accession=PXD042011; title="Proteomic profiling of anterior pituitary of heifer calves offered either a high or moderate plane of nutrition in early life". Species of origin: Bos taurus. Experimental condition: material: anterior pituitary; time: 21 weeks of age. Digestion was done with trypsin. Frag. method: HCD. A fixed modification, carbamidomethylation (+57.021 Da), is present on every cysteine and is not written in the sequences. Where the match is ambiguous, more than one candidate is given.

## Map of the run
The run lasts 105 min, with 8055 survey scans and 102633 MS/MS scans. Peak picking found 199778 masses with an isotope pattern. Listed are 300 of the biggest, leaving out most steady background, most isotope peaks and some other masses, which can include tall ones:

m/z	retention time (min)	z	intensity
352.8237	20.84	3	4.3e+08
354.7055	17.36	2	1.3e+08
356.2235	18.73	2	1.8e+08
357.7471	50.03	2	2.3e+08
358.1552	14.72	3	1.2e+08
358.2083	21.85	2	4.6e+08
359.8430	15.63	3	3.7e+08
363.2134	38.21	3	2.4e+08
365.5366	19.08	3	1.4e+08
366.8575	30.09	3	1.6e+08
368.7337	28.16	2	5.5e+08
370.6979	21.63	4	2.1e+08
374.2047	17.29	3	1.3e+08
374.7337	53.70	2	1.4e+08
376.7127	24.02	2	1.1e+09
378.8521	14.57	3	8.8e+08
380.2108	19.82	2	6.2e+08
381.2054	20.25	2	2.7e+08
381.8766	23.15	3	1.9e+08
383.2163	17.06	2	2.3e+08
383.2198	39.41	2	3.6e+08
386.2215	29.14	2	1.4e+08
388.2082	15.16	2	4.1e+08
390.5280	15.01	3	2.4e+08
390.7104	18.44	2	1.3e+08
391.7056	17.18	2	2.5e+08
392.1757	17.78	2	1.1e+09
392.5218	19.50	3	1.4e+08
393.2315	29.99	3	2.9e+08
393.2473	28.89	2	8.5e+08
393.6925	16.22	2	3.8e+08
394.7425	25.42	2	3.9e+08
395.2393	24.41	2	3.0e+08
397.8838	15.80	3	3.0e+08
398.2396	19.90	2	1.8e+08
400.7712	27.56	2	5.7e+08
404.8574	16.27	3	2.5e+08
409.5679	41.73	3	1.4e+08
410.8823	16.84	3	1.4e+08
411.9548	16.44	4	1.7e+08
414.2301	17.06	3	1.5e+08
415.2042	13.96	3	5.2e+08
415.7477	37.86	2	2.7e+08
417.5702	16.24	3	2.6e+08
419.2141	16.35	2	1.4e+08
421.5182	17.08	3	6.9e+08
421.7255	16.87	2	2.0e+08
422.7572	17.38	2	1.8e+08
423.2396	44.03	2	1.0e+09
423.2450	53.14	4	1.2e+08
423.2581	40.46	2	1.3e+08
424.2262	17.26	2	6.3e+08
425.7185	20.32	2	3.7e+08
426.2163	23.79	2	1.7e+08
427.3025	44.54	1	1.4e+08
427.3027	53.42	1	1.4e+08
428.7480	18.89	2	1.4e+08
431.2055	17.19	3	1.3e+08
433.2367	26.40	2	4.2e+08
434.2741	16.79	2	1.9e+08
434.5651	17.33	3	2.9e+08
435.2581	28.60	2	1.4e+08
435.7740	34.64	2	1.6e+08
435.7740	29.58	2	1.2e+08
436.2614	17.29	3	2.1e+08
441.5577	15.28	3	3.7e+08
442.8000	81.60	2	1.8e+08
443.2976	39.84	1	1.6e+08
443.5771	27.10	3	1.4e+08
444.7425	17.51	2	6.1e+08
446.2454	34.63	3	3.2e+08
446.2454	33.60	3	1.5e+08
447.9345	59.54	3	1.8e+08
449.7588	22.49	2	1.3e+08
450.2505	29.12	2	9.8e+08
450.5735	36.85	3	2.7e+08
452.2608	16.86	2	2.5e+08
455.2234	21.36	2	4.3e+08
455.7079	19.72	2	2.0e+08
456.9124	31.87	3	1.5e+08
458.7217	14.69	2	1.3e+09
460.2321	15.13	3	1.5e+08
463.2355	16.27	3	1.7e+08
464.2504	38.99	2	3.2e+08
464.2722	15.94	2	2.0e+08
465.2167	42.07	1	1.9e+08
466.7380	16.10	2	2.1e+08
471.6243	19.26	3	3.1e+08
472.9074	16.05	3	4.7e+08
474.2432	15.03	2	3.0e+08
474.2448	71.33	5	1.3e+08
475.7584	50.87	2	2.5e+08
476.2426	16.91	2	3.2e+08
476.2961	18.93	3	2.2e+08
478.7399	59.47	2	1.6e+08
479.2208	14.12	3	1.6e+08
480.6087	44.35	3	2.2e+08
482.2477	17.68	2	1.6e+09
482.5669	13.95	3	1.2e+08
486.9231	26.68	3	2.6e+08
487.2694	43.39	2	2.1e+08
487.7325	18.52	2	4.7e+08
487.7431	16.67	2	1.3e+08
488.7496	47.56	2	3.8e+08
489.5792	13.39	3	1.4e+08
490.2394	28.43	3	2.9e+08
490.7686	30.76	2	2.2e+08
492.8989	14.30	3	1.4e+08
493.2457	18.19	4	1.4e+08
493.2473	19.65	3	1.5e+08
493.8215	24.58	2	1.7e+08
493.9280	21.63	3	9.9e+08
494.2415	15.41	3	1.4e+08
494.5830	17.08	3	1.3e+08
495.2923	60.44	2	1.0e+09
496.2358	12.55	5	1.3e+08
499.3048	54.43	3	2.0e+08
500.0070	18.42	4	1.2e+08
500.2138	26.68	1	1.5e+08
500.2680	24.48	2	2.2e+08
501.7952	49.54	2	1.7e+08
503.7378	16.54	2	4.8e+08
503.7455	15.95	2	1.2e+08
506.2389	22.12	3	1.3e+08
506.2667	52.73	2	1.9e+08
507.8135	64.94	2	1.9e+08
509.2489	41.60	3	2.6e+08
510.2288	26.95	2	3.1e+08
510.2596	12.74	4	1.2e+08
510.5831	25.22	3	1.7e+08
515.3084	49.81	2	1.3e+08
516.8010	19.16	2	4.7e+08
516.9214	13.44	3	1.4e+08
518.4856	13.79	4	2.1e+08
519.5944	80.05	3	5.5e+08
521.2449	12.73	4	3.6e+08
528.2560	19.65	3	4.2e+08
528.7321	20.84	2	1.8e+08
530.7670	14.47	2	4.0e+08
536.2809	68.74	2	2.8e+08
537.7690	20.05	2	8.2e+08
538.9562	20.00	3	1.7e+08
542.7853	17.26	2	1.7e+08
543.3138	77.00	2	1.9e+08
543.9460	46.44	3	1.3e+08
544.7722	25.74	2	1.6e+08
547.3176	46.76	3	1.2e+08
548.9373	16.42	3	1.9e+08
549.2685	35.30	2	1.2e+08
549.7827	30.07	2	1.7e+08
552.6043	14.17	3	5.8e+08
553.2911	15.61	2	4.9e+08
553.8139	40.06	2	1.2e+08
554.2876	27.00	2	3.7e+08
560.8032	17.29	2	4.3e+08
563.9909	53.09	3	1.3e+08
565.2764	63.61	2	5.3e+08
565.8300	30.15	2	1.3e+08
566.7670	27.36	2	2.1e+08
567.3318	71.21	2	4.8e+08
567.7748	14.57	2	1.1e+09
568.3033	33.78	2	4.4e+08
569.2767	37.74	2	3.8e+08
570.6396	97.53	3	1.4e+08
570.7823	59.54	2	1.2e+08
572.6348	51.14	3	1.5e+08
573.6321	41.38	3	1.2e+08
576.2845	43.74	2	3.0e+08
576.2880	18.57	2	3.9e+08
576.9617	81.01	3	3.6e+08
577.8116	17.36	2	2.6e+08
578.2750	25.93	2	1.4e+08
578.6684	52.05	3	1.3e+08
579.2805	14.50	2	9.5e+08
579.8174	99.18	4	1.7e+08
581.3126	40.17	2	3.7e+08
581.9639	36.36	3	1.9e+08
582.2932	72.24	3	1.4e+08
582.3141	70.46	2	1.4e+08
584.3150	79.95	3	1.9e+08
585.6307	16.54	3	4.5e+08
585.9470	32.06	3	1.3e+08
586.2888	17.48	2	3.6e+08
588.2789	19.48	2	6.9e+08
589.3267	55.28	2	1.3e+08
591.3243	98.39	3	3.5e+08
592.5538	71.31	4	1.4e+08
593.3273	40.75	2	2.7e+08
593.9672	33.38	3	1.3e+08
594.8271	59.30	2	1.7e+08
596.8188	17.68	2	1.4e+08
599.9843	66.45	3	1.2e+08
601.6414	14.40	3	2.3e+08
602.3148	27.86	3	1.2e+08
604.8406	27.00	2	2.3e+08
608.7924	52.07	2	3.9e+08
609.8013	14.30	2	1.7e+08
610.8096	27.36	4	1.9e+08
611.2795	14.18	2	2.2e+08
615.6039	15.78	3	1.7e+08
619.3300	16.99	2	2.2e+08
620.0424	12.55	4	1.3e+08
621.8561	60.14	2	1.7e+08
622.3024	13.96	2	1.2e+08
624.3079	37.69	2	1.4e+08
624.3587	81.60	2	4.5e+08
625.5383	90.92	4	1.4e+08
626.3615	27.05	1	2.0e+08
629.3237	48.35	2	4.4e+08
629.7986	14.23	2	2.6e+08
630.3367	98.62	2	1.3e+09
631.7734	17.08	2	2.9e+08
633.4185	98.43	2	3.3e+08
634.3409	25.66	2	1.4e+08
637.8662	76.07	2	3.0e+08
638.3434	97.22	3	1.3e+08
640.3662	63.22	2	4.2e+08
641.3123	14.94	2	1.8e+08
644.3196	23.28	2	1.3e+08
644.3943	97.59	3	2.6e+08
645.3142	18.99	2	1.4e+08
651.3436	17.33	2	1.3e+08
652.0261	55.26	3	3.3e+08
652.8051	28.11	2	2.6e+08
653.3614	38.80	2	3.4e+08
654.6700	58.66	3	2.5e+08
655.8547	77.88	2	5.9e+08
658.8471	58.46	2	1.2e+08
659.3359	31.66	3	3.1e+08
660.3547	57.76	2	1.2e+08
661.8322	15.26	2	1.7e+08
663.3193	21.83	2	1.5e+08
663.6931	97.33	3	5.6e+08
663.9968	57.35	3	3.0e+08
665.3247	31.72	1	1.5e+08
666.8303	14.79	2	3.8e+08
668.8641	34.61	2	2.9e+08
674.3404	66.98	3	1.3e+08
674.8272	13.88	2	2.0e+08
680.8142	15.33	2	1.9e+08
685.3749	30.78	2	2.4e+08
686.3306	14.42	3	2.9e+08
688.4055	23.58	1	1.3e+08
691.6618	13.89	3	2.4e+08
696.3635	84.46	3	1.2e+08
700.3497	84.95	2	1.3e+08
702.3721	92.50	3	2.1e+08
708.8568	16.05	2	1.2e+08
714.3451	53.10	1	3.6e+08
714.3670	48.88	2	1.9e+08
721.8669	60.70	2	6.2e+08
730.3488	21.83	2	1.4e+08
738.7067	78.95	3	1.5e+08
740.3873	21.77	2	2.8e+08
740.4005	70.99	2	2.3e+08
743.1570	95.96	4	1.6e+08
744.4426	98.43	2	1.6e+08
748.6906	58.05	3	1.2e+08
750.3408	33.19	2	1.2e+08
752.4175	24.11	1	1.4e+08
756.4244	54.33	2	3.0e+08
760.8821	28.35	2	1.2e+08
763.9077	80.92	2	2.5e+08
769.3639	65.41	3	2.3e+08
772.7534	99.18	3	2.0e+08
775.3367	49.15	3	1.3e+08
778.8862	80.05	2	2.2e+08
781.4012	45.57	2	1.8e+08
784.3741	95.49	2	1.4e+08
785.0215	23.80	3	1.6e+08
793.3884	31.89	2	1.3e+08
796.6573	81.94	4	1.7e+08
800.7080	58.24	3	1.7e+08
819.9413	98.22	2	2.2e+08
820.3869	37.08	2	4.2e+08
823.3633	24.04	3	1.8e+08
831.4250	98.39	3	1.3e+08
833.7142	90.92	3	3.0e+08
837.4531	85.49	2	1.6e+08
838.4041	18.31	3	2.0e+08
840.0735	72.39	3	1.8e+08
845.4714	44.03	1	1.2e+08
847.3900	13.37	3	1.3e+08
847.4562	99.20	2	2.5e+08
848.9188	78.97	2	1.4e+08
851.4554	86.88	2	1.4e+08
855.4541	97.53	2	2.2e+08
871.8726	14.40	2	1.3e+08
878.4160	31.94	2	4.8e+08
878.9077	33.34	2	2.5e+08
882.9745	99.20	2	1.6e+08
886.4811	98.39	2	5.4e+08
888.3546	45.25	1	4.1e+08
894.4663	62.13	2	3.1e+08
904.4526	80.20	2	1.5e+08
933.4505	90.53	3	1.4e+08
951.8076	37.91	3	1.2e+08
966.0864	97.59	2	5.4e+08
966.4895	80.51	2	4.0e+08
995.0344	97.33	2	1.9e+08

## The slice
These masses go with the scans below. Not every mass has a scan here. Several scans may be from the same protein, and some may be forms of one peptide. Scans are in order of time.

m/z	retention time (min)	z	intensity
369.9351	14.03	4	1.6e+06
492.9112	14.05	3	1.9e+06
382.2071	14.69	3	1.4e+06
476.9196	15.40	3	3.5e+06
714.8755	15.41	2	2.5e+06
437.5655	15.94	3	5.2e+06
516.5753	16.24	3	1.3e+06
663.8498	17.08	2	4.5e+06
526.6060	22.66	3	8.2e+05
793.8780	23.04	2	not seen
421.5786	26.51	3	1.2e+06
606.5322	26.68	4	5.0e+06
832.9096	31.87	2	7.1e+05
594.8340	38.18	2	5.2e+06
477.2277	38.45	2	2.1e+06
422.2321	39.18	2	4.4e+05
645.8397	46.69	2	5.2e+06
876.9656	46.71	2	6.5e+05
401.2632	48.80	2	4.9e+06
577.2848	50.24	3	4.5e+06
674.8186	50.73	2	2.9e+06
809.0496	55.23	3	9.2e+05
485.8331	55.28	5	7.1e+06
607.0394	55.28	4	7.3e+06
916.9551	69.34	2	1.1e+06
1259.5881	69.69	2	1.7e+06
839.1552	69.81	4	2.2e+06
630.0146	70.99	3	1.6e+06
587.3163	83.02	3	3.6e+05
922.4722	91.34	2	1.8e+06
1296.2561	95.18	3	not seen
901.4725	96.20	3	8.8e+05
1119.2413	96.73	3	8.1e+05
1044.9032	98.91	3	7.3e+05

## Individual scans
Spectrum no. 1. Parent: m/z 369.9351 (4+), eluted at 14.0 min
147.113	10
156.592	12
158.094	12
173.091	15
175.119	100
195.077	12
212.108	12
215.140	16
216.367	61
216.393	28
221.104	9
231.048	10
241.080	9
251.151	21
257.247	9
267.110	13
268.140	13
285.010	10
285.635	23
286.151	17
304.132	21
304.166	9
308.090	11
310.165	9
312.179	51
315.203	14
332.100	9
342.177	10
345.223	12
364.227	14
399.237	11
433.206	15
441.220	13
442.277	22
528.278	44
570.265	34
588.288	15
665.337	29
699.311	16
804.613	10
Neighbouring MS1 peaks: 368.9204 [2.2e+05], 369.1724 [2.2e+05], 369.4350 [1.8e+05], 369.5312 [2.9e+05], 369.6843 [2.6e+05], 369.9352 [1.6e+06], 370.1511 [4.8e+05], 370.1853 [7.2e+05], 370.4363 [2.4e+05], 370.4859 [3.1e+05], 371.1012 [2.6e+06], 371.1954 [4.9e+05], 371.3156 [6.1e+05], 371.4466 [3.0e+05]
Top hit: ERLEHLEEEHR
How sure: secure, 99%
Other candidates: none in contention
Protein: Plectin (PLEC, E1BF59)
Explained peaks:
mz,ion
175.119,y_1
312.179,y_2
528.278,b_4
570.265,y_4
665.337,b_5
285.635,y_4^2
251.151,internal HL
286.151,b_2
699.311,y_5
441.220,y_3
267.110,internal EH
268.140,b_2-H2O
158.094,y_1-NH3
212.108,y_3-H2O^2
156.592,y_2^2
399.237,b_3

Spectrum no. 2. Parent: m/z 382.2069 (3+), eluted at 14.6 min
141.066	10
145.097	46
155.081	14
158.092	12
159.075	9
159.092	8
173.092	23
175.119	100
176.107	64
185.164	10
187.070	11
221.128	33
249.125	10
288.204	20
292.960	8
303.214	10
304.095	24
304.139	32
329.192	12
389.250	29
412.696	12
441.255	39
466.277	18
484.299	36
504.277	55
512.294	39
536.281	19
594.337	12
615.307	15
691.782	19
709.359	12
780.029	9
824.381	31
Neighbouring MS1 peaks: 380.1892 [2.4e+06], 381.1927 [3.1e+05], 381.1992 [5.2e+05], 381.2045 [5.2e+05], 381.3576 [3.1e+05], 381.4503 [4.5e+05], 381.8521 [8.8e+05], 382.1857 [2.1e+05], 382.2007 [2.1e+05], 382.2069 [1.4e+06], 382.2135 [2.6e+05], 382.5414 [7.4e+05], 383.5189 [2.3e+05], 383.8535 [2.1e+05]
Top hit: IRGNAEDTLR
How sure: secure, 99%
Other candidates: none in contention
Protein: Plectin (PLEC, E1BF59)
Explained peaks:
mz,ion
175.119,y_1
504.277,y_4
441.255,b_4
512.294,b_5
484.299,a_5
221.128,b_4^2
389.250,y_3
288.204,y_2
615.307,y_5-H2O
158.092,y_1-NH3

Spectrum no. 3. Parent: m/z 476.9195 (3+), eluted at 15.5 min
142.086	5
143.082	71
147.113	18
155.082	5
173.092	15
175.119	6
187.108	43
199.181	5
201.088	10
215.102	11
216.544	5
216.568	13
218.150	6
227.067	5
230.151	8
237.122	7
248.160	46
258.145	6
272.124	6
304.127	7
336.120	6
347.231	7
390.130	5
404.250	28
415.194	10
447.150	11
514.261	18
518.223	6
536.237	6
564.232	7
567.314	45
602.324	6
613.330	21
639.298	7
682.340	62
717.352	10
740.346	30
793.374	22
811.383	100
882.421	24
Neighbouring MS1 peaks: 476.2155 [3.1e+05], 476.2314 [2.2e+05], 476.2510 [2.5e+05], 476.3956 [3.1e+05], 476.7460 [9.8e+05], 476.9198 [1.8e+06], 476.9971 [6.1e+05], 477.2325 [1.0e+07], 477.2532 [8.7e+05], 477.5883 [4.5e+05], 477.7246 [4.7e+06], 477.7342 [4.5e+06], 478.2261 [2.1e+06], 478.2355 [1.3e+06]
Top hit: REEVVVDAQQQK
How sure: probable, 90%
Other candidates: none in contention
Protein: Plectin (PLEC, E1BF59)
Explained peaks:
mz,ion
613.330,b_5
514.261,b_4
147.113,y_1
717.352,y_6
415.194,b_3
258.145,y_2-NH3
602.324,y_5
Another precursor seems to contribute: AAEDYGVTK (2+, m/z 477.23): b_2 143.082, y_2 248.160, b_3 272.124, y_3 347.231, y_4 404.250, y_5 567.314, y_6 682.340, y_7 811.383, y_8 882.421

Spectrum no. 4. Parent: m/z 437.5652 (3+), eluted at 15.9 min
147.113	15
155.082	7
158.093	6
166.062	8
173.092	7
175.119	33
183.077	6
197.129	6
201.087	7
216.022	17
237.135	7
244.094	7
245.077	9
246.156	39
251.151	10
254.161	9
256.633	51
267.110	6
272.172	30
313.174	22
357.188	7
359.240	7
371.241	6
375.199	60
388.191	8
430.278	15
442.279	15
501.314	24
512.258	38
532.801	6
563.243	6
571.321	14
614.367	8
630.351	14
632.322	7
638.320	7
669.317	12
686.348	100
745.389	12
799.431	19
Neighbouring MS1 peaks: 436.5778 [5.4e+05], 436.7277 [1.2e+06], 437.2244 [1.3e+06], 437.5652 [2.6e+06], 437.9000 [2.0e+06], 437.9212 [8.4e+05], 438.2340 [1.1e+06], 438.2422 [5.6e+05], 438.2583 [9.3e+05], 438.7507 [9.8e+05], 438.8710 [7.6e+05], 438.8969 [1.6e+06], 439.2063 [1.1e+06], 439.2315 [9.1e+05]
Top hit: RLTAEDLHEAR
How sure: secure, 99%
Other candidates: none in contention
Protein: Plectin (PLEC, E1BF59)
Explained peaks:
mz,ion
686.348,b_6
375.199,y_3
256.633,y_4^2
246.156,y_2
512.258,y_4
175.119,y_1
313.174,y_5^2
799.431,b_7
442.279,b_4
571.321,b_5
669.317,b_6-NH3
251.151,internal LH
245.077,internal ED
155.082,internal TA-H2O
201.087,internal AE
173.092,internal TA
357.188,y_3-H2O
267.110,internal HE
371.241,b_3
158.093,y_1-NH3
183.077,internal AE-H2O

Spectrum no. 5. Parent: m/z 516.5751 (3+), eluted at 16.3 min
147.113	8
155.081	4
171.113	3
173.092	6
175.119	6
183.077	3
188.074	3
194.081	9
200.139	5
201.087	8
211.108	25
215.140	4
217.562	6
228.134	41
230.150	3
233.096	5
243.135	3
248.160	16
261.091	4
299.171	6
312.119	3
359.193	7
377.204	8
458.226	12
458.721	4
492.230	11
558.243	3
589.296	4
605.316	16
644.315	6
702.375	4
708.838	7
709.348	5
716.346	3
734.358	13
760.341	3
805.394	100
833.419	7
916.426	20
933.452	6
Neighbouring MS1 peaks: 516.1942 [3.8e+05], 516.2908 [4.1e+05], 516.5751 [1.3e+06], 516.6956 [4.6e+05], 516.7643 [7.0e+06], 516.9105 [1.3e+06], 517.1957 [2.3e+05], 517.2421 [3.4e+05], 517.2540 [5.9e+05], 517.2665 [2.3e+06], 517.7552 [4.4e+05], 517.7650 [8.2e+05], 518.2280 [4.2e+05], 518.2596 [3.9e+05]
Top hit: MEEEERLAEQQR
How sure: probable, 90%
Other candidates: none in contention
Protein: Plectin (PLEC, E1BF59)
Explained peaks:
mz,ion
708.838,y_11^2
644.315,y_10^2
175.119,y_1
233.096,a_2
261.091,b_2

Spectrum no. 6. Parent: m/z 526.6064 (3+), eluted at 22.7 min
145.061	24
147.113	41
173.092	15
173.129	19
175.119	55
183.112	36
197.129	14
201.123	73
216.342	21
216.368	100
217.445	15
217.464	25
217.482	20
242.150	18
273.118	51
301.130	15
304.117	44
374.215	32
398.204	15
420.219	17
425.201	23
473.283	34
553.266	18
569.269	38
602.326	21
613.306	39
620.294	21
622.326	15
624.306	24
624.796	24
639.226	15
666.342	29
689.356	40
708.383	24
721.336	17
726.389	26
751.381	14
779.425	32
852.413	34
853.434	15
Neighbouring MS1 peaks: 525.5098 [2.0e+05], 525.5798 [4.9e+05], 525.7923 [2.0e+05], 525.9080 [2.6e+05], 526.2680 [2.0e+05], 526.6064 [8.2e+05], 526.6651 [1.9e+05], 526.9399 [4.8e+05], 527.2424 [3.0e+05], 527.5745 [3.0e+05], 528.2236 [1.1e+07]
Top hit: ARQQELYSEVQAR
How sure: secure, 99%
Other candidates: none in contention
Protein: Plectin (PLEC, E1BF59)
Explained peaks:
mz,ion
175.119,y_1
689.356,y_6
613.306,b_5
473.283,y_4
852.413,y_7
374.215,y_3
726.389,b_6
708.383,b_6-H2O
602.326,y_5
553.266,b_9^2

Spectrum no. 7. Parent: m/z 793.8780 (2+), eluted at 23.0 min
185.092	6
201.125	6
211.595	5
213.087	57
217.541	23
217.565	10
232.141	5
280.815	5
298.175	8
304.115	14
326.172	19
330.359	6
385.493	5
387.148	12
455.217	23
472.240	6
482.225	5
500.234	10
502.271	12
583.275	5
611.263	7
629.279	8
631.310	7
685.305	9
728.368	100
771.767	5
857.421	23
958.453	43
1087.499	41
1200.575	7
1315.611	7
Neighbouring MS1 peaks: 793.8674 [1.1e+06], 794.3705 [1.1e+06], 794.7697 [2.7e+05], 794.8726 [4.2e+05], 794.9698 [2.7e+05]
Top hit: SSPDIETEPEAGAAGR
How sure: probable, 90%
Other candidates: none in contention
Protein: Artiodactyl-specific sub-telomeric protein (LOC508098, B3VNC2)
Explained peaks:
mz,ion
728.368,y_8
213.087,internal PD
958.453,y_10
1087.499,y_11
857.421,y_9
326.172,internal PDI
387.148,b_4
502.271,y_6
500.234,b_5
685.305,internal PDIETE
629.279,b_6
1315.611,y_13
1200.575,y_12
611.263,b_6-H2O
631.310,y_7
472.240,a_5
185.092,internal SP
482.225,b_5-H2O
232.141,y_2

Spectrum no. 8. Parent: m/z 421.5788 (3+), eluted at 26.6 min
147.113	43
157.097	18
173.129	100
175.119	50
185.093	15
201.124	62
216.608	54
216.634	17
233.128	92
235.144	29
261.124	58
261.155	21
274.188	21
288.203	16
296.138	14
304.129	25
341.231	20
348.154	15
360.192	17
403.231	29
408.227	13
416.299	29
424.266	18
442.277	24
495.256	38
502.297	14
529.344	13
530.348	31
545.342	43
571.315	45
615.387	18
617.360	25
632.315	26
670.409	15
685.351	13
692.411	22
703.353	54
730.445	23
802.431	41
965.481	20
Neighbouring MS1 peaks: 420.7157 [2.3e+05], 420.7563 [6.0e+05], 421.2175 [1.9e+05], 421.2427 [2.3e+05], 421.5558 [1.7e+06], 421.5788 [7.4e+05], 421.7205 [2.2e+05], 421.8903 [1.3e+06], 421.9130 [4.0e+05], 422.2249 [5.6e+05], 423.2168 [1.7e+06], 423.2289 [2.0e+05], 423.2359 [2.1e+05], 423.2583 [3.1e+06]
Top hit: RLATEFELRK
How sure: secure, 99%
Other candidates: none in contention
Protein: CCR4-NOT transcription complex subunit 1 (CNOT1, F1MHU9)
Explained peaks:
mz,ion
571.315,b_5
545.342,y_4
147.113,y_1
416.299,y_3
442.277,b_4
692.411,y_5
341.231,b_3
424.266,b_4-H2O
Another precursor seems to contribute: ISPYVAHSFNK (3+, m/z 421.56): b_2 201.124, y_2 261.155, y_3 408.227, y_4 495.256, y_5 632.315, y_6 703.353, y_8 965.481

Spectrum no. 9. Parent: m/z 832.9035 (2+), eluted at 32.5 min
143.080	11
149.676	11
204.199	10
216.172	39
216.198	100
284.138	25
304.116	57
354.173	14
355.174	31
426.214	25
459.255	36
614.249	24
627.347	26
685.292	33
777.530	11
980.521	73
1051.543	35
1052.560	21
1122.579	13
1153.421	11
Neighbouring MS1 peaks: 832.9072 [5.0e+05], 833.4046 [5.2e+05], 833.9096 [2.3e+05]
Top hit: GSDPWAAPQQPAPSAGK
How sure: probable, 90%
Other candidates: none in contention
Protein: Epsin 2 (EPN2, A0A3Q1MSK9)
Explained peaks:
mz,ion
980.521,y_10
459.255,y_5
1051.543,y_11
685.292,b_7
355.174,internal PWA
627.347,y_7
426.214,internal PWAA
614.249,b_6
354.173,internal PQQ
1122.579,y_12

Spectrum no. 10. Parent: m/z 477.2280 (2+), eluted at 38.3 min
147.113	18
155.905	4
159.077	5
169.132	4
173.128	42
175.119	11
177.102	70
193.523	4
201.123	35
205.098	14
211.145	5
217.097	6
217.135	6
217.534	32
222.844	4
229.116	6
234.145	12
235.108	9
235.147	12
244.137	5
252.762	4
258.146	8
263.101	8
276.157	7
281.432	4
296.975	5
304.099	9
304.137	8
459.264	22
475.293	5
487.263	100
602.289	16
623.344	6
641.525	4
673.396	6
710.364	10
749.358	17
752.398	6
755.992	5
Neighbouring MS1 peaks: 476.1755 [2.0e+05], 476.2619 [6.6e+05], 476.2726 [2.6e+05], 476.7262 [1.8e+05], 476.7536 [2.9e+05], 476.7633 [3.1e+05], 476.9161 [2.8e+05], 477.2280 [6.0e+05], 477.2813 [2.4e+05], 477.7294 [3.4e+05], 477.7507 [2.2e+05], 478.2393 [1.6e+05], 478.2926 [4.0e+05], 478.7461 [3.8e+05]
Top hit: GFFDPNTR
How sure: probable, 95%
Other candidates: none in contention
Protein: Plectin (PLEC, E1BF59)
Explained peaks:
mz,ion
487.263,y_4
177.102,a_2
749.358,y_6
602.289,y_5
205.098,b_2
175.119,y_1
235.108,internal FD-CO
263.101,internal FD
244.137,y_4^2

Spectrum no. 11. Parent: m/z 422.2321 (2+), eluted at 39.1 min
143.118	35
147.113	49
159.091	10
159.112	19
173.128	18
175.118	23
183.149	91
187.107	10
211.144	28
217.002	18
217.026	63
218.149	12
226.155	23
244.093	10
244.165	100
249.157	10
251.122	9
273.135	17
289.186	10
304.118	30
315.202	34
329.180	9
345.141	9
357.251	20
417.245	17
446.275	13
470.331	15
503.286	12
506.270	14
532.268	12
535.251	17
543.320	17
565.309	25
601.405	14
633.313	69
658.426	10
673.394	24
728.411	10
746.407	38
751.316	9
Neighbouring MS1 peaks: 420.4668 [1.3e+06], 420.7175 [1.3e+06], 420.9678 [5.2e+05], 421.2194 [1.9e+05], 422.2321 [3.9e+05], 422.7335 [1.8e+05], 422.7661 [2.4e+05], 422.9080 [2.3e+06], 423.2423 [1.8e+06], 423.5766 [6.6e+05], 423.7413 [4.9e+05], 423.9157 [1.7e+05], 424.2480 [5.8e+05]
Top hit: PLTDQAAK
How sure: secure, 99%
Other candidates: none in contention
Protein: Plectin (PLEC, E1BF59)
Explained peaks:
mz,ion
183.149,a_2
633.313,y_6
147.113,y_1
746.407,y_7
211.144,b_2
417.245,y_4
532.268,y_5
218.149,y_2
289.186,y_3
345.141,internal TDQ

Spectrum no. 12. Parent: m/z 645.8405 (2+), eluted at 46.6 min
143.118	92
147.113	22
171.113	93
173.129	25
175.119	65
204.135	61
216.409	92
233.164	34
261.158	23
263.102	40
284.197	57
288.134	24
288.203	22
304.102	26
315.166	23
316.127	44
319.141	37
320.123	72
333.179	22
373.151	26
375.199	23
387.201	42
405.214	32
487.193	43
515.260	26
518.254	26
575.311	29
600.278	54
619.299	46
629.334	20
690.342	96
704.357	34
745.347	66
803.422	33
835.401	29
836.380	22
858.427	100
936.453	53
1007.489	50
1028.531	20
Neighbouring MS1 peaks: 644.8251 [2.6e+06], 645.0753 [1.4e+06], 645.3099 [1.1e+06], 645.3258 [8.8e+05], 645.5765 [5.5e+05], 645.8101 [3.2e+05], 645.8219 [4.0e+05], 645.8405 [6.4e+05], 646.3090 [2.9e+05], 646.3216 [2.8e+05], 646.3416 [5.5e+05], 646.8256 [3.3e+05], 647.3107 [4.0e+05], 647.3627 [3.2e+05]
Top hit: AVLATMESLNGGK
How sure: secure, 99%
Other candidates: none in contention
Protein: Aldehyde dehydrogenase 1 family member A2 (ALDH1A2, G3X6U1)
Explained peaks:
mz,ion
171.113,b_2
143.118,a_2
204.135,y_2
284.197,b_3
936.453,y_9
1007.489,y_10
704.357,y_7
835.401,y_8
575.311,y_6
375.199,y_4
261.158,y_3
315.166,internal SLN
147.113,y_1

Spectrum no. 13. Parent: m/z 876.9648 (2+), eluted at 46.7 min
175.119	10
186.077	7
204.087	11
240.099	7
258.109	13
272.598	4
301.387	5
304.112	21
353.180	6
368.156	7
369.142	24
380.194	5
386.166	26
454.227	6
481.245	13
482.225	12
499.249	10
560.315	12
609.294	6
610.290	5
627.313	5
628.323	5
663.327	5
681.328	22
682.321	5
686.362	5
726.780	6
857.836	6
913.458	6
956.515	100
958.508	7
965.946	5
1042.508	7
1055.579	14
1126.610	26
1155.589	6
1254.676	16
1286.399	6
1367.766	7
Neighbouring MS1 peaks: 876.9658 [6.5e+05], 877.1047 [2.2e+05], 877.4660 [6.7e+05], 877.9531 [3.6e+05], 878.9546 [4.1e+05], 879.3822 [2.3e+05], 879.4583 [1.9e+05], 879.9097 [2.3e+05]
Top hit: QEQIQAVPLADSQAVR
How sure: secure, 99%
Other candidates: none in contention
Protein: Plectin (PLEC, E1BF59)
Explained peaks:
mz,ion
956.515,y_9
386.166,b_3
1126.610,y_11
369.142,b_3-NH3
681.328,b_6-NH3
1254.676,y_12
1055.579,y_10
481.245,b_4-H2O
258.109,b_2
482.225,b_4-NH3
560.315,y_5
499.249,b_4
175.119,y_1
368.156,b_3-H2O
1367.766,y_13
240.099,b_2-H2O
609.294,b_5-H2O
610.290,b_5-NH3
627.313,b_5

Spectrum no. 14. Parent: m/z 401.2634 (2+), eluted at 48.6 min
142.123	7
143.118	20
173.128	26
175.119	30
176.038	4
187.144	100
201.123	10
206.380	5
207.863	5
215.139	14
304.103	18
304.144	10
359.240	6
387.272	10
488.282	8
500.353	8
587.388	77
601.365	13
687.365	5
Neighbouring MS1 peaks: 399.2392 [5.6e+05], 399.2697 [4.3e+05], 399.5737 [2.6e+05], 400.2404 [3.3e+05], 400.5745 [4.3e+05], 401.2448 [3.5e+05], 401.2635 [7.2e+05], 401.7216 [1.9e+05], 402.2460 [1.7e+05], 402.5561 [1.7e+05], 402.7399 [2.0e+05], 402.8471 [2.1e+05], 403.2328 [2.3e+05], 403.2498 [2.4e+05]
Top hit: TISLVIR
How sure: favoured, 75%
Other candidates: none in contention
Protein: Plectin (PLEC, E1BF59), if the peptide is right
Explained peaks:
mz,ion
187.144,a_2
587.388,y_5
175.119,y_1
173.128,internal IS-CO
215.139,b_2
201.123,internal IS
387.272,y_3
500.353,y_4

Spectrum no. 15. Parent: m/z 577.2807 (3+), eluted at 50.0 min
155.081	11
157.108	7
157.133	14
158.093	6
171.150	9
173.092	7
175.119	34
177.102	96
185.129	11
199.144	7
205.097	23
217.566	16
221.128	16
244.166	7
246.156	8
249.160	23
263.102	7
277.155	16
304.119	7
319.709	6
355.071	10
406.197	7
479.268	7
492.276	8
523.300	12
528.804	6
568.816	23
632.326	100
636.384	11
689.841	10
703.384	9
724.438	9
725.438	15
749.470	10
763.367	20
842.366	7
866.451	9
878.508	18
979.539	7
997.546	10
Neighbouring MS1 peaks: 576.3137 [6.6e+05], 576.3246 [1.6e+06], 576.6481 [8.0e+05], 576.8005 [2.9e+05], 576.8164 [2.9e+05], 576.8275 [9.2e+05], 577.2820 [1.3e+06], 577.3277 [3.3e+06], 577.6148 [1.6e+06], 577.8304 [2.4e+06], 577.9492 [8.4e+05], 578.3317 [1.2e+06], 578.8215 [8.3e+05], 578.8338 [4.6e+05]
Against scan 10, the neutral mass is about 776.38 Da heavier. Shared peaks include that scan's b_2 and y_1. Moved by the same mass, divided by the ion's charge: that scan's y_4^2 to 632.326 (y_10^2 here).
Top hit: GFFDPNTRENLTYR
How sure: probable, 90%
Other candidates: none in contention
Protein: Plectin (PLEC, E1BF59)
Explained peaks:
mz,ion
632.326,y_10^2
177.102,a_2
175.119,y_1
205.097,b_2
763.367,y_12^2
689.841,y_11^2
157.108,y_1-H2O
263.102,internal FD
158.093,y_1-NH3
Another precursor seems to contribute: RFSALQYLR (2+, m/z 577.33): b_6 703.384, b_7 866.451, b_8 979.539, y_8 997.546

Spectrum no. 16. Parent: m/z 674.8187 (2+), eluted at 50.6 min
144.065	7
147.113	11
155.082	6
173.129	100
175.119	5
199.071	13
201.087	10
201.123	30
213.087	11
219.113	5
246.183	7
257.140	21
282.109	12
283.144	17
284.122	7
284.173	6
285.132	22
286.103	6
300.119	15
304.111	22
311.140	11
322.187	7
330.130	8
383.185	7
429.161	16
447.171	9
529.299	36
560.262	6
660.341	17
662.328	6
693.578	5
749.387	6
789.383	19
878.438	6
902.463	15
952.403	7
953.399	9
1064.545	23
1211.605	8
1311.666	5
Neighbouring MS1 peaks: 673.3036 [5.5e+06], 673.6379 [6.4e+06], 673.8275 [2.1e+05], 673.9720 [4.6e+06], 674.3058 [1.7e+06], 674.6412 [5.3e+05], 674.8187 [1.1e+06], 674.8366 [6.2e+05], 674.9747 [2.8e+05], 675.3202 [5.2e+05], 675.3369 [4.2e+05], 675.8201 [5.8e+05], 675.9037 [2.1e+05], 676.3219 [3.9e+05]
Top hit: (ac)-TSSEIEMPGEVK
How sure: secure, 99%
Other candidates: none in contention
Protein: Aldehyde dehydrogenase 1 family member A2 (ALDH1A2, G3X6U1)
Explained peaks:
mz,ion
529.299,y_5
789.383,y_7
660.341,y_6
429.161,b_4-H2O
902.463,y_8
300.119,b_3-H2O
213.087,b_2-H2O
147.113,y_1
447.171,b_4
246.183,y_2
144.065,b_1
560.262,b_5

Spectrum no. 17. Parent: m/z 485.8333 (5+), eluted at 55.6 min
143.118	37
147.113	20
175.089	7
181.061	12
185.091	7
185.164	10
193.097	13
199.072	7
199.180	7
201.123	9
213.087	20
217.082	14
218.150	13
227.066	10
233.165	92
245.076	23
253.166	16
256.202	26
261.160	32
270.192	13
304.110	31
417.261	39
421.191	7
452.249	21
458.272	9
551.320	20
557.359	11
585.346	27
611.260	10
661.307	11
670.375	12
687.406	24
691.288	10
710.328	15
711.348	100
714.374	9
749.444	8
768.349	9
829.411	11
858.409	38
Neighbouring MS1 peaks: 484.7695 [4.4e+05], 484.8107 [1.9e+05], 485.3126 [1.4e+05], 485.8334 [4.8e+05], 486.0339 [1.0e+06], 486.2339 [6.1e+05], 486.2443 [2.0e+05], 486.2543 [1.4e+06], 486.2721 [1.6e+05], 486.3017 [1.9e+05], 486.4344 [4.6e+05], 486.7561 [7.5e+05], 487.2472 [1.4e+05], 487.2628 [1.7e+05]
Top hit: LRFPAEDEFPDLSGHNNHMAK
How sure: probable, 90%
Other candidates: none in contention
Protein: Creatine kinase B-type (CKB, Q5EA61)
Explained peaks:
mz,ion
417.261,b_3
585.346,b_5
147.113,y_1
253.166,b_2-NH3
270.192,b_2
218.150,y_2
829.411,b_7
557.359,a_5
201.123,y_2-NH3

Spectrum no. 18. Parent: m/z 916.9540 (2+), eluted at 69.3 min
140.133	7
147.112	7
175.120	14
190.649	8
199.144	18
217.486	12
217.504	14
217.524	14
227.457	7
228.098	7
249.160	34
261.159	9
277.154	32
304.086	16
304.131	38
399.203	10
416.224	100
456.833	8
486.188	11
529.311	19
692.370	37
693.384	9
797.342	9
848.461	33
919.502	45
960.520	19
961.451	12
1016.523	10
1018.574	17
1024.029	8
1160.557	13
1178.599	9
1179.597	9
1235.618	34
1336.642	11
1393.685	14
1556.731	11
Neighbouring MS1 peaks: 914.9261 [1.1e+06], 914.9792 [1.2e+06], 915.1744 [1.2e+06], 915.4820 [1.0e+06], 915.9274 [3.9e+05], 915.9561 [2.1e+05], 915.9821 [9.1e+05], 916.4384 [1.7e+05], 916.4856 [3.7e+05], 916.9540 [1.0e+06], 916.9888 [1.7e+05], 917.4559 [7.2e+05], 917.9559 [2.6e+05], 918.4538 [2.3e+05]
Top hit: YLYGTGCVAGVYLPGSR
How sure: secure, 99%
Other candidates: none in contention
Protein: Plectin (PLEC, E1BF59)
Explained peaks:
mz,ion
416.224,y_4
919.502,y_9
692.370,y_6
249.160,a_2
1235.618,y_12
848.461,y_8
277.154,b_2
529.311,y_5
1018.574,y_10
175.120,y_1
1393.685,y_14
1336.642,y_13
1556.731,y_15
399.203,y_4-NH3
1179.597,y_11 13C
797.342,b_7-H2O
1178.599,y_11

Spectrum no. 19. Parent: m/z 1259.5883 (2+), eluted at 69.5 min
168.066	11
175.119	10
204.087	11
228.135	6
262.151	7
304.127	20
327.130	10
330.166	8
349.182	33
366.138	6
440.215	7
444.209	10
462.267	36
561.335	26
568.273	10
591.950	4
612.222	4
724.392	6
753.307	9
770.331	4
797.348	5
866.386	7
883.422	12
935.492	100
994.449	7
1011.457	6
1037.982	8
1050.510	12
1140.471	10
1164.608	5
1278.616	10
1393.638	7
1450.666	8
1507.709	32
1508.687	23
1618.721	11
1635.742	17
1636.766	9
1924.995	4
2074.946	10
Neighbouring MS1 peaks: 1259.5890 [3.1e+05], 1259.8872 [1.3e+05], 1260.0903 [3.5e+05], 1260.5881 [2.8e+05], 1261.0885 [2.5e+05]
Top hit: TDLNPDNLQGGDDLDPNYVLSSR
How sure: secure, 99%
Other candidates: none in contention
Protein: Creatine kinase B-type (CKB, Q5EA61)
Explained peaks:
mz,ion
935.492,y_8
462.267,y_4
349.182,y_3
1507.709,y_14
561.335,y_5
1635.742,y_15
1050.510,y_9
883.422,b_8
1618.721,y_15-NH3
2074.946,y_19
1278.616,y_11
327.130,internal NPD
568.273,internal PDNLQ
444.209,b_4
175.119,y_1
753.307,b_7-NH3
1450.666,y_13
330.166,b_3
1037.982,y_19^2
440.215,internal DLNP
262.151,y_2
1393.638,y_12
866.386,b_8-NH3
994.449,b_9-NH3
228.135,internal LN
724.392,y_6
1011.457,b_9
770.331,b_7

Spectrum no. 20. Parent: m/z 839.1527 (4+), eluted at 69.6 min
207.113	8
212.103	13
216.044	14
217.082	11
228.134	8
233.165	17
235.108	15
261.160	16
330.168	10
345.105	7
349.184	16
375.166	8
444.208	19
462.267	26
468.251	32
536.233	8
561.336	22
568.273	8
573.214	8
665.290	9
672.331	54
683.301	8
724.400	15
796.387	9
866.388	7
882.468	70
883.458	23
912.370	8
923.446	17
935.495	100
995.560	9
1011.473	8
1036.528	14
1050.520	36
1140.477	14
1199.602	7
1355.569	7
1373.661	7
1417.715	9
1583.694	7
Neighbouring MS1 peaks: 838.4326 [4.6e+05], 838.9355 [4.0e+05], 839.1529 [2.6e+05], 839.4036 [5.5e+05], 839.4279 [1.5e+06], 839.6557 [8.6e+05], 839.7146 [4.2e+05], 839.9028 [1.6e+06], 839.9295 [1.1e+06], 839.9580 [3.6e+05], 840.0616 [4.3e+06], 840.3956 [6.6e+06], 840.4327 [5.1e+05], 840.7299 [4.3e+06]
Against scan 19, the neutral mass is about 835.42 Da heavier. Shared peaks include scan 19's y_3, y_4, y_5, y_6, y_8 and y_9.
Top hit: KPTDEHKTDLNPDNLQGGDDLDPNYVLSSR
How sure: uncertain, 60%
Other candidates: none in contention
Protein: Creatine kinase B-type (CKB, Q5EA61), if the peptide is right
Explained peaks:
mz,ion
935.495,y_8
1050.520,y_9
468.251,y_8^2
462.267,y_4
561.336,y_5
444.208,internal TDLN
349.184,y_3
724.400,y_6
330.168,internal TDL
375.166,internal PNY
568.273,internal PDNLQ
345.105,internal GGDD

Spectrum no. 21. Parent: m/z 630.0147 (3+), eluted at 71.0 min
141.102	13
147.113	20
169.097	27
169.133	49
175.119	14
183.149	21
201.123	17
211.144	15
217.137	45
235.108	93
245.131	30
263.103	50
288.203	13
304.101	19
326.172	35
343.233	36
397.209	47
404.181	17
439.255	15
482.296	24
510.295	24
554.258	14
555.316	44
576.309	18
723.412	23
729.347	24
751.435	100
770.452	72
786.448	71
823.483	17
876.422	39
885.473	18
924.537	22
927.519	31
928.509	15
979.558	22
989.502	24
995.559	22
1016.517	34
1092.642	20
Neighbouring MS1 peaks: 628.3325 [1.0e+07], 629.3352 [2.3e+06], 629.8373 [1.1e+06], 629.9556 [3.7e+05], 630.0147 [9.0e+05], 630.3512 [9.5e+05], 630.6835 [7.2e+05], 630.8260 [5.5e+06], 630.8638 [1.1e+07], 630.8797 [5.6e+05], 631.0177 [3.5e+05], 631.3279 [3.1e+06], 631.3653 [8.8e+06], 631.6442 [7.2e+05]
Top hit: RDEASGLFLLPLSDARK
How sure: probable, 90%
Other candidates: none in contention
Protein: Plectin (PLEC, E1BF59)
Explained peaks:
mz,ion
786.448,y_7
876.422,b_8
729.347,b_7
989.502,b_9
147.113,y_1
576.309,y_5
Another precursor seems to contribute: APLDIPVPDPVK (2+, m/z 630.86): b_2 169.097, y_3 343.233, b_4 397.209, b_5 510.295, y_5 555.316, y_7 751.435

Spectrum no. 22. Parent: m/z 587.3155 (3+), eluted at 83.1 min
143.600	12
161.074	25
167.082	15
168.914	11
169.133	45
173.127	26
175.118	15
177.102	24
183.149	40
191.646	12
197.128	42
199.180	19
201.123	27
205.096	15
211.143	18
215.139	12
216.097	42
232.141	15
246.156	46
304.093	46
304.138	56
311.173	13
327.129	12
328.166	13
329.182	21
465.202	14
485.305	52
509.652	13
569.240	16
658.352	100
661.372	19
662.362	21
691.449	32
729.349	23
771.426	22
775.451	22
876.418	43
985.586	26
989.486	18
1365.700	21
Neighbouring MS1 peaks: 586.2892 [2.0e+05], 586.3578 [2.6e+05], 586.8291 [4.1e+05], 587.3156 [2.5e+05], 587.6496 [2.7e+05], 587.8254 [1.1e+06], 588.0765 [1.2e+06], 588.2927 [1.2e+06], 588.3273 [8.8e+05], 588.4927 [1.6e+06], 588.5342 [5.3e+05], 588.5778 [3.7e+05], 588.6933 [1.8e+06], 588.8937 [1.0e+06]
Against scan 21, this peptide measures about 128.10 Da lighter. Recurring here: that scan's b_7 and b_8. Shifted by that mass: that scan's y_7 to 658.352 (y_6 here).
Top hit: RDEASGLFLLPLSDAR
How sure: probable, 90%
Other candidates: none in contention
Protein: Plectin (PLEC, E1BF59)
Explained peaks:
mz,ion
658.352,y_6
246.156,y_2
876.418,b_8
216.097,y_4-NH3^2
729.349,b_7
771.426,y_7
329.182,internal ASGL
175.118,y_1

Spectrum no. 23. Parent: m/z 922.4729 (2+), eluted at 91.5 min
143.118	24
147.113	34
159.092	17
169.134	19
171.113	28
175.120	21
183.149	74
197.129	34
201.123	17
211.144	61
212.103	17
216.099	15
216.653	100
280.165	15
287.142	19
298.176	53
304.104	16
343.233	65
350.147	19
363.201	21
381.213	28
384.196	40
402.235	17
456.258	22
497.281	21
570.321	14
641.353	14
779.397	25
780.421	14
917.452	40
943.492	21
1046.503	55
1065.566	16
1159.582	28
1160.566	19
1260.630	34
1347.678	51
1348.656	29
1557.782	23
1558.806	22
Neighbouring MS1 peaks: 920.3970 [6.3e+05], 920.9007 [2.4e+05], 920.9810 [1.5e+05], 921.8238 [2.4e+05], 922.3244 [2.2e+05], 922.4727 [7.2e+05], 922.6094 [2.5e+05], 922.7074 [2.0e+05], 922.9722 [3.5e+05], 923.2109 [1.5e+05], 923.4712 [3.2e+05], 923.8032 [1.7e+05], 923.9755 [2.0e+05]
Top hit: (ac)-MLPLSTIESQETEPVK
How sure: secure, 99%
Other candidates: none in contention
Protein: Artiodactyl-specific sub-telomeric protein (LOC508098, B3VNC2)
Explained peaks:
mz,ion
343.233,y_3
1046.503,y_9
298.176,internal PLS
1347.678,y_12
917.452,y_8
384.196,b_3
147.113,y_1
1260.630,y_11
1159.582,y_10
779.397,y_14^2
1557.782,y_14
497.281,b_4
287.142,b_2
280.165,internal PLS-H2O
641.353,internal PLSTIE
780.421,b_7-H2O

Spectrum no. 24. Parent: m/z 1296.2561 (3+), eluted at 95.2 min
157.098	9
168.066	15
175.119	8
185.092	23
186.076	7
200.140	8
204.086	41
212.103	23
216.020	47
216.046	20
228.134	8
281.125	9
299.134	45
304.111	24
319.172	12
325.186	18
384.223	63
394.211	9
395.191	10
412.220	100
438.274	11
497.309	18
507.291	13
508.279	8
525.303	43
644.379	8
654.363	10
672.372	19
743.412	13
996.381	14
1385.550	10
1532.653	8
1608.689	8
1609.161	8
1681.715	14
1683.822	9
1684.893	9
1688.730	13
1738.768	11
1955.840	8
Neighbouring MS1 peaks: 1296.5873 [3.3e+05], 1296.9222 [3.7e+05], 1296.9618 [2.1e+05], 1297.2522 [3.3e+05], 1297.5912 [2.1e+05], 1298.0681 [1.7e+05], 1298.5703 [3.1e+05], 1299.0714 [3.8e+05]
Top hit: SPNIIFADADLDYAVEQAHQGVFFNQGQCCTAGSR
How sure: probable, 90%
Other candidates: none in contention
Protein: Aldehyde dehydrogenase 1 family member A2 (ALDH1A2, G3X6U1)
Explained peaks:
mz,ion
412.220,b_4
384.223,a_4
299.134,b_3
525.303,b_5
212.103,internal PN
185.092,b_2
672.372,b_6
497.309,a_5
325.186,internal PNI
1681.715,y_30^2
1688.730,y_15
507.291,b_5-H2O
743.412,b_7
319.172,y_3
438.274,internal PNII
395.191,b_4-NH3
654.363,b_6-H2O
1385.550,y_12
157.098,a_2
281.125,b_3-H2O
394.211,b_4-H2O
644.379,a_6
175.119,y_1
1532.653,y_13
508.279,b_5-NH3
200.140,internal NI-CO
228.134,internal NI

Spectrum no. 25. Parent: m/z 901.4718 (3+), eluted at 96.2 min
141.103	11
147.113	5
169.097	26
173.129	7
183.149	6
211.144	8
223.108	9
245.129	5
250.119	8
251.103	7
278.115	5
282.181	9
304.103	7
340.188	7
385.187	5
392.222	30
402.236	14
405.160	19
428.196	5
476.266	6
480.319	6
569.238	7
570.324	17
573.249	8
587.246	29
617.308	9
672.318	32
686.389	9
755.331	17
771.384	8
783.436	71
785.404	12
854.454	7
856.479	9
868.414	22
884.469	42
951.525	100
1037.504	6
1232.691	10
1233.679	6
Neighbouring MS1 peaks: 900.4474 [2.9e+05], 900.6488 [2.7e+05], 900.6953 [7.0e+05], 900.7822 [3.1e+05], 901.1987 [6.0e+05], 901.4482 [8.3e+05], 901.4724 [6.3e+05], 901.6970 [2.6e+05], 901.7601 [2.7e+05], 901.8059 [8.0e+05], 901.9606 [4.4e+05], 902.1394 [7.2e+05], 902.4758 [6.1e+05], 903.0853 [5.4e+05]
Top hit: VLPFCPAVPWTSDPALPAPPGQAVSK
How sure: probable, 90%
Other candidates: none in contention
Protein: Artiodactyl-specific sub-telomeric protein (LOC508098, B3VNC2)
Explained peaks:
mz,ion
951.525,y_10
783.436,y_8
884.469,b_8
672.318,internal PFCPAV
392.222,y_8^2
587.246,internal PWTSD
169.097,internal PA
405.160,internal PFC
785.404,b_7
141.103,internal PA-CO
1232.691,y_13
856.479,a_8
686.389,y_7
282.181,internal PAL
617.308,b_5
573.249,internal PFCPA
211.144,internal LP
476.266,y_10^2
183.149,internal LP-CO
245.129,internal PF
147.113,y_1
385.187,internal PWT
428.196,internal CPAV

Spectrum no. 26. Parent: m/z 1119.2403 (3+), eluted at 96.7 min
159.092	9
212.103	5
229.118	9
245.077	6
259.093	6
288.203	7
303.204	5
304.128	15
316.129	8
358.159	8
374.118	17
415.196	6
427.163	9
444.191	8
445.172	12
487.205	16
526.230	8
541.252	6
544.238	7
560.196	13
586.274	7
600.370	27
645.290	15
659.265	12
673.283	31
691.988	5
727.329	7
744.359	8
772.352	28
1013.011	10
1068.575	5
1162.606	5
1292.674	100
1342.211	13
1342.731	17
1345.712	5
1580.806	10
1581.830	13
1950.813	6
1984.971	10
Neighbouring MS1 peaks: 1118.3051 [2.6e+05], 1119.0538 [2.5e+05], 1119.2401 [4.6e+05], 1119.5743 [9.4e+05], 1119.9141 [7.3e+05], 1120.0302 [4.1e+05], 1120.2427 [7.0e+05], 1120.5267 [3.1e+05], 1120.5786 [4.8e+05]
Top hit: LDEEWVPYSTSASLYIRPTFIGTEPSLGVK
How sure: probable, 90%
Other candidates: none in contention
Protein: Branched-chain-amino-acid aminotransferase (BCAT1, A0AAA9SX45)
Explained peaks:
mz,ion
1292.674,y_24^2
673.283,b_5
772.352,b_6
600.370,y_6
374.118,internal DEE
487.205,b_4
645.290,a_5
1342.211,y_25^2
560.196,internal DEEW
445.172,internal EEW
229.118,b_2
159.092,imm W
427.163,internal EEW-H2O
744.359,a_6
316.129,internal EW
358.159,b_3
544.238,internal EEWV
259.093,internal EE
245.077,internal DE
415.196,internal EWV
1345.712,y_13
303.204,y_3
1162.606,y_22^2
1068.575,y_20^2

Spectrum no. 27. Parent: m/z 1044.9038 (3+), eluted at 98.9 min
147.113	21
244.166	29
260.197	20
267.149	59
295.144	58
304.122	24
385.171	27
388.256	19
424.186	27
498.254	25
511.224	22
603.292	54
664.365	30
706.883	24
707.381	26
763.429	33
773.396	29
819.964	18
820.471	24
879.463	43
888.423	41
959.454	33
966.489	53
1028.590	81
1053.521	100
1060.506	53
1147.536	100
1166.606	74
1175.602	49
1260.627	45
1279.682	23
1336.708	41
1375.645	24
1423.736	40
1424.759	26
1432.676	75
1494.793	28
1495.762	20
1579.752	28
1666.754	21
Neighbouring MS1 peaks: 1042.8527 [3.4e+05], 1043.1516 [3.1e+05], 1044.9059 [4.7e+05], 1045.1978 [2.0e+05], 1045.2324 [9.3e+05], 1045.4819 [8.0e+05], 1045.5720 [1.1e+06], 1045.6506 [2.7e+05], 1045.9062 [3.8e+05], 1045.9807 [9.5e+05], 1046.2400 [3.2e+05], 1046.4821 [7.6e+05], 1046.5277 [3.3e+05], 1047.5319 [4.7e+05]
Top hit: LSFSGLRAPVPASELLASGILSSSQFEQLK
How sure: secure, 99%
Other candidates: none in contention
Protein: Plectin (PLEC, E1BF59)
Explained peaks:
mz,ion
1053.521,y_9
1028.590,b_10
1166.606,y_10
966.489,y_8
879.463,y_7
1336.708,y_12
1423.736,y_13
763.429,b_15^2
664.365,y_5
1494.793,y_14
385.171,internal PASE
707.381,b_14^2 13C
498.254,internal PASEL
820.471,b_16^2 13C
706.883,b_14^2
1279.682,y_11
147.113,y_1
260.197,y_2
388.256,y_3
819.964,b_16^2

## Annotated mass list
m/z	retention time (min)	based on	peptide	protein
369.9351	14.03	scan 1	ERLEHLEEEHR	PLEC
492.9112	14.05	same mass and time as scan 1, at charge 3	ERLEHLEEEHR	PLEC
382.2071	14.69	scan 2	IRGNAEDTLR	PLEC
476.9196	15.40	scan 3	REEVVVDAQQQK	PLEC
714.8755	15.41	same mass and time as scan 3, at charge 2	REEVVVDAQQQK	PLEC
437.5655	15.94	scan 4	RLTAEDLHEAR	PLEC
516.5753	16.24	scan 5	MEEEERLAEQQR	PLEC
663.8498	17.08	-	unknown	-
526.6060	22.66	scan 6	ARQQELYSEVQAR	PLEC
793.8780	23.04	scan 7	SSPDIETEPEAGAAGR	Artiodactyl-specific sub-telomeric protein (B3VNC2)
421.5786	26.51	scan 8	RLATEFELRK	CNOT1
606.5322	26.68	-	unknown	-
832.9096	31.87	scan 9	GSDPWAAPQQPAPSAGK	EPN2
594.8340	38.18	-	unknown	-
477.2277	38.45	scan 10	GFFDPNTR	PLEC
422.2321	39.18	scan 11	PLTDQAAK	PLEC
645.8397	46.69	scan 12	AVLATMESLNGGK	ALDH1A2
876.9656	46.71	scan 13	QEQIQAVPLADSQAVR	PLEC
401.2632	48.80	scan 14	TISLVIR (uncertain)	PLEC, if the peptide is right
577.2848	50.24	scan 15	GFFDPNTRENLTYR	PLEC
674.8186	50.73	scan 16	(ac)-TSSEIEMPGEVK	ALDH1A2
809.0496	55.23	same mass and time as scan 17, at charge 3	LRFPAEDEFPDLSGHNNHMAK	CKB
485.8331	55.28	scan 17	LRFPAEDEFPDLSGHNNHMAK	CKB
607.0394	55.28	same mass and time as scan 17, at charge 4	LRFPAEDEFPDLSGHNNHMAK	CKB
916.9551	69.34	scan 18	YLYGTGCVAGVYLPGSR	PLEC
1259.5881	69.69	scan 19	TDLNPDNLQGGDDLDPNYVLSSR	CKB
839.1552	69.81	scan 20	KPTDEHKTDLNPDNLQGGDDLDPNYVLSSR (uncertain)	CKB, if the peptide is right
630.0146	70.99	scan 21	RDEASGLFLLPLSDARK	PLEC
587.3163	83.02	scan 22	RDEASGLFLLPLSDAR	PLEC
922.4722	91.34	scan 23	(ac)-MLPLSTIESQETEPVK	Artiodactyl-specific sub-telomeric protein (B3VNC2)
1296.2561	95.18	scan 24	SPNIIFADADLDYAVEQAHQGVFFNQGQCCTAGSR	ALDH1A2
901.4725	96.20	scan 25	VLPFCPAVPWTSDPALPAPPGQAVSK	Artiodactyl-specific sub-telomeric protein (B3VNC2)
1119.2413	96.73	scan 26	LDEEWVPYSTSASLYIRPTFIGTEPSLGVK	BCAT1
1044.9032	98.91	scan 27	LSFSGLRAPVPASELLASGILSSSQFEQLK	PLEC

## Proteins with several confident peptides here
- Scans 1, 2, 3, 4, 5, 6, 10, 11, 13, 15, 18, 21, 22 and 27: 14 peptides of Plectin (PLEC, E1BF59). These scans cover residues 1356-1371, 1470-1481, 1530-1541, 2077-2086, 2722-2732, 3007-3014, 3343-3355, 3427-3456, 3635-3648, 3770-3780, 3809-3825 and 3990-4006 of its 4671 residues. Scan 14 may belong here too.
- Scans 7, 23 and 25: 3 peptides of Artiodactyl-specific sub-telomeric protein (LOC508098, B3VNC2). These scans cover residues 1-16, 48-73 and 77-92 of its 235 residues.
- Scans 12, 16 and 24: 3 peptides of Aldehyde dehydrogenase 1 family member A2 (ALDH1A2, G3X6U1). These scans cover residues 2-13, 118-130 and 291-325 of its 518 residues.
- Scans 17 and 19: 2 peptides of Creatine kinase B-type (CKB, Q5EA61). These scans cover residues 12-32 and 108-130 of its 381 residues. Scan 20 may belong here too.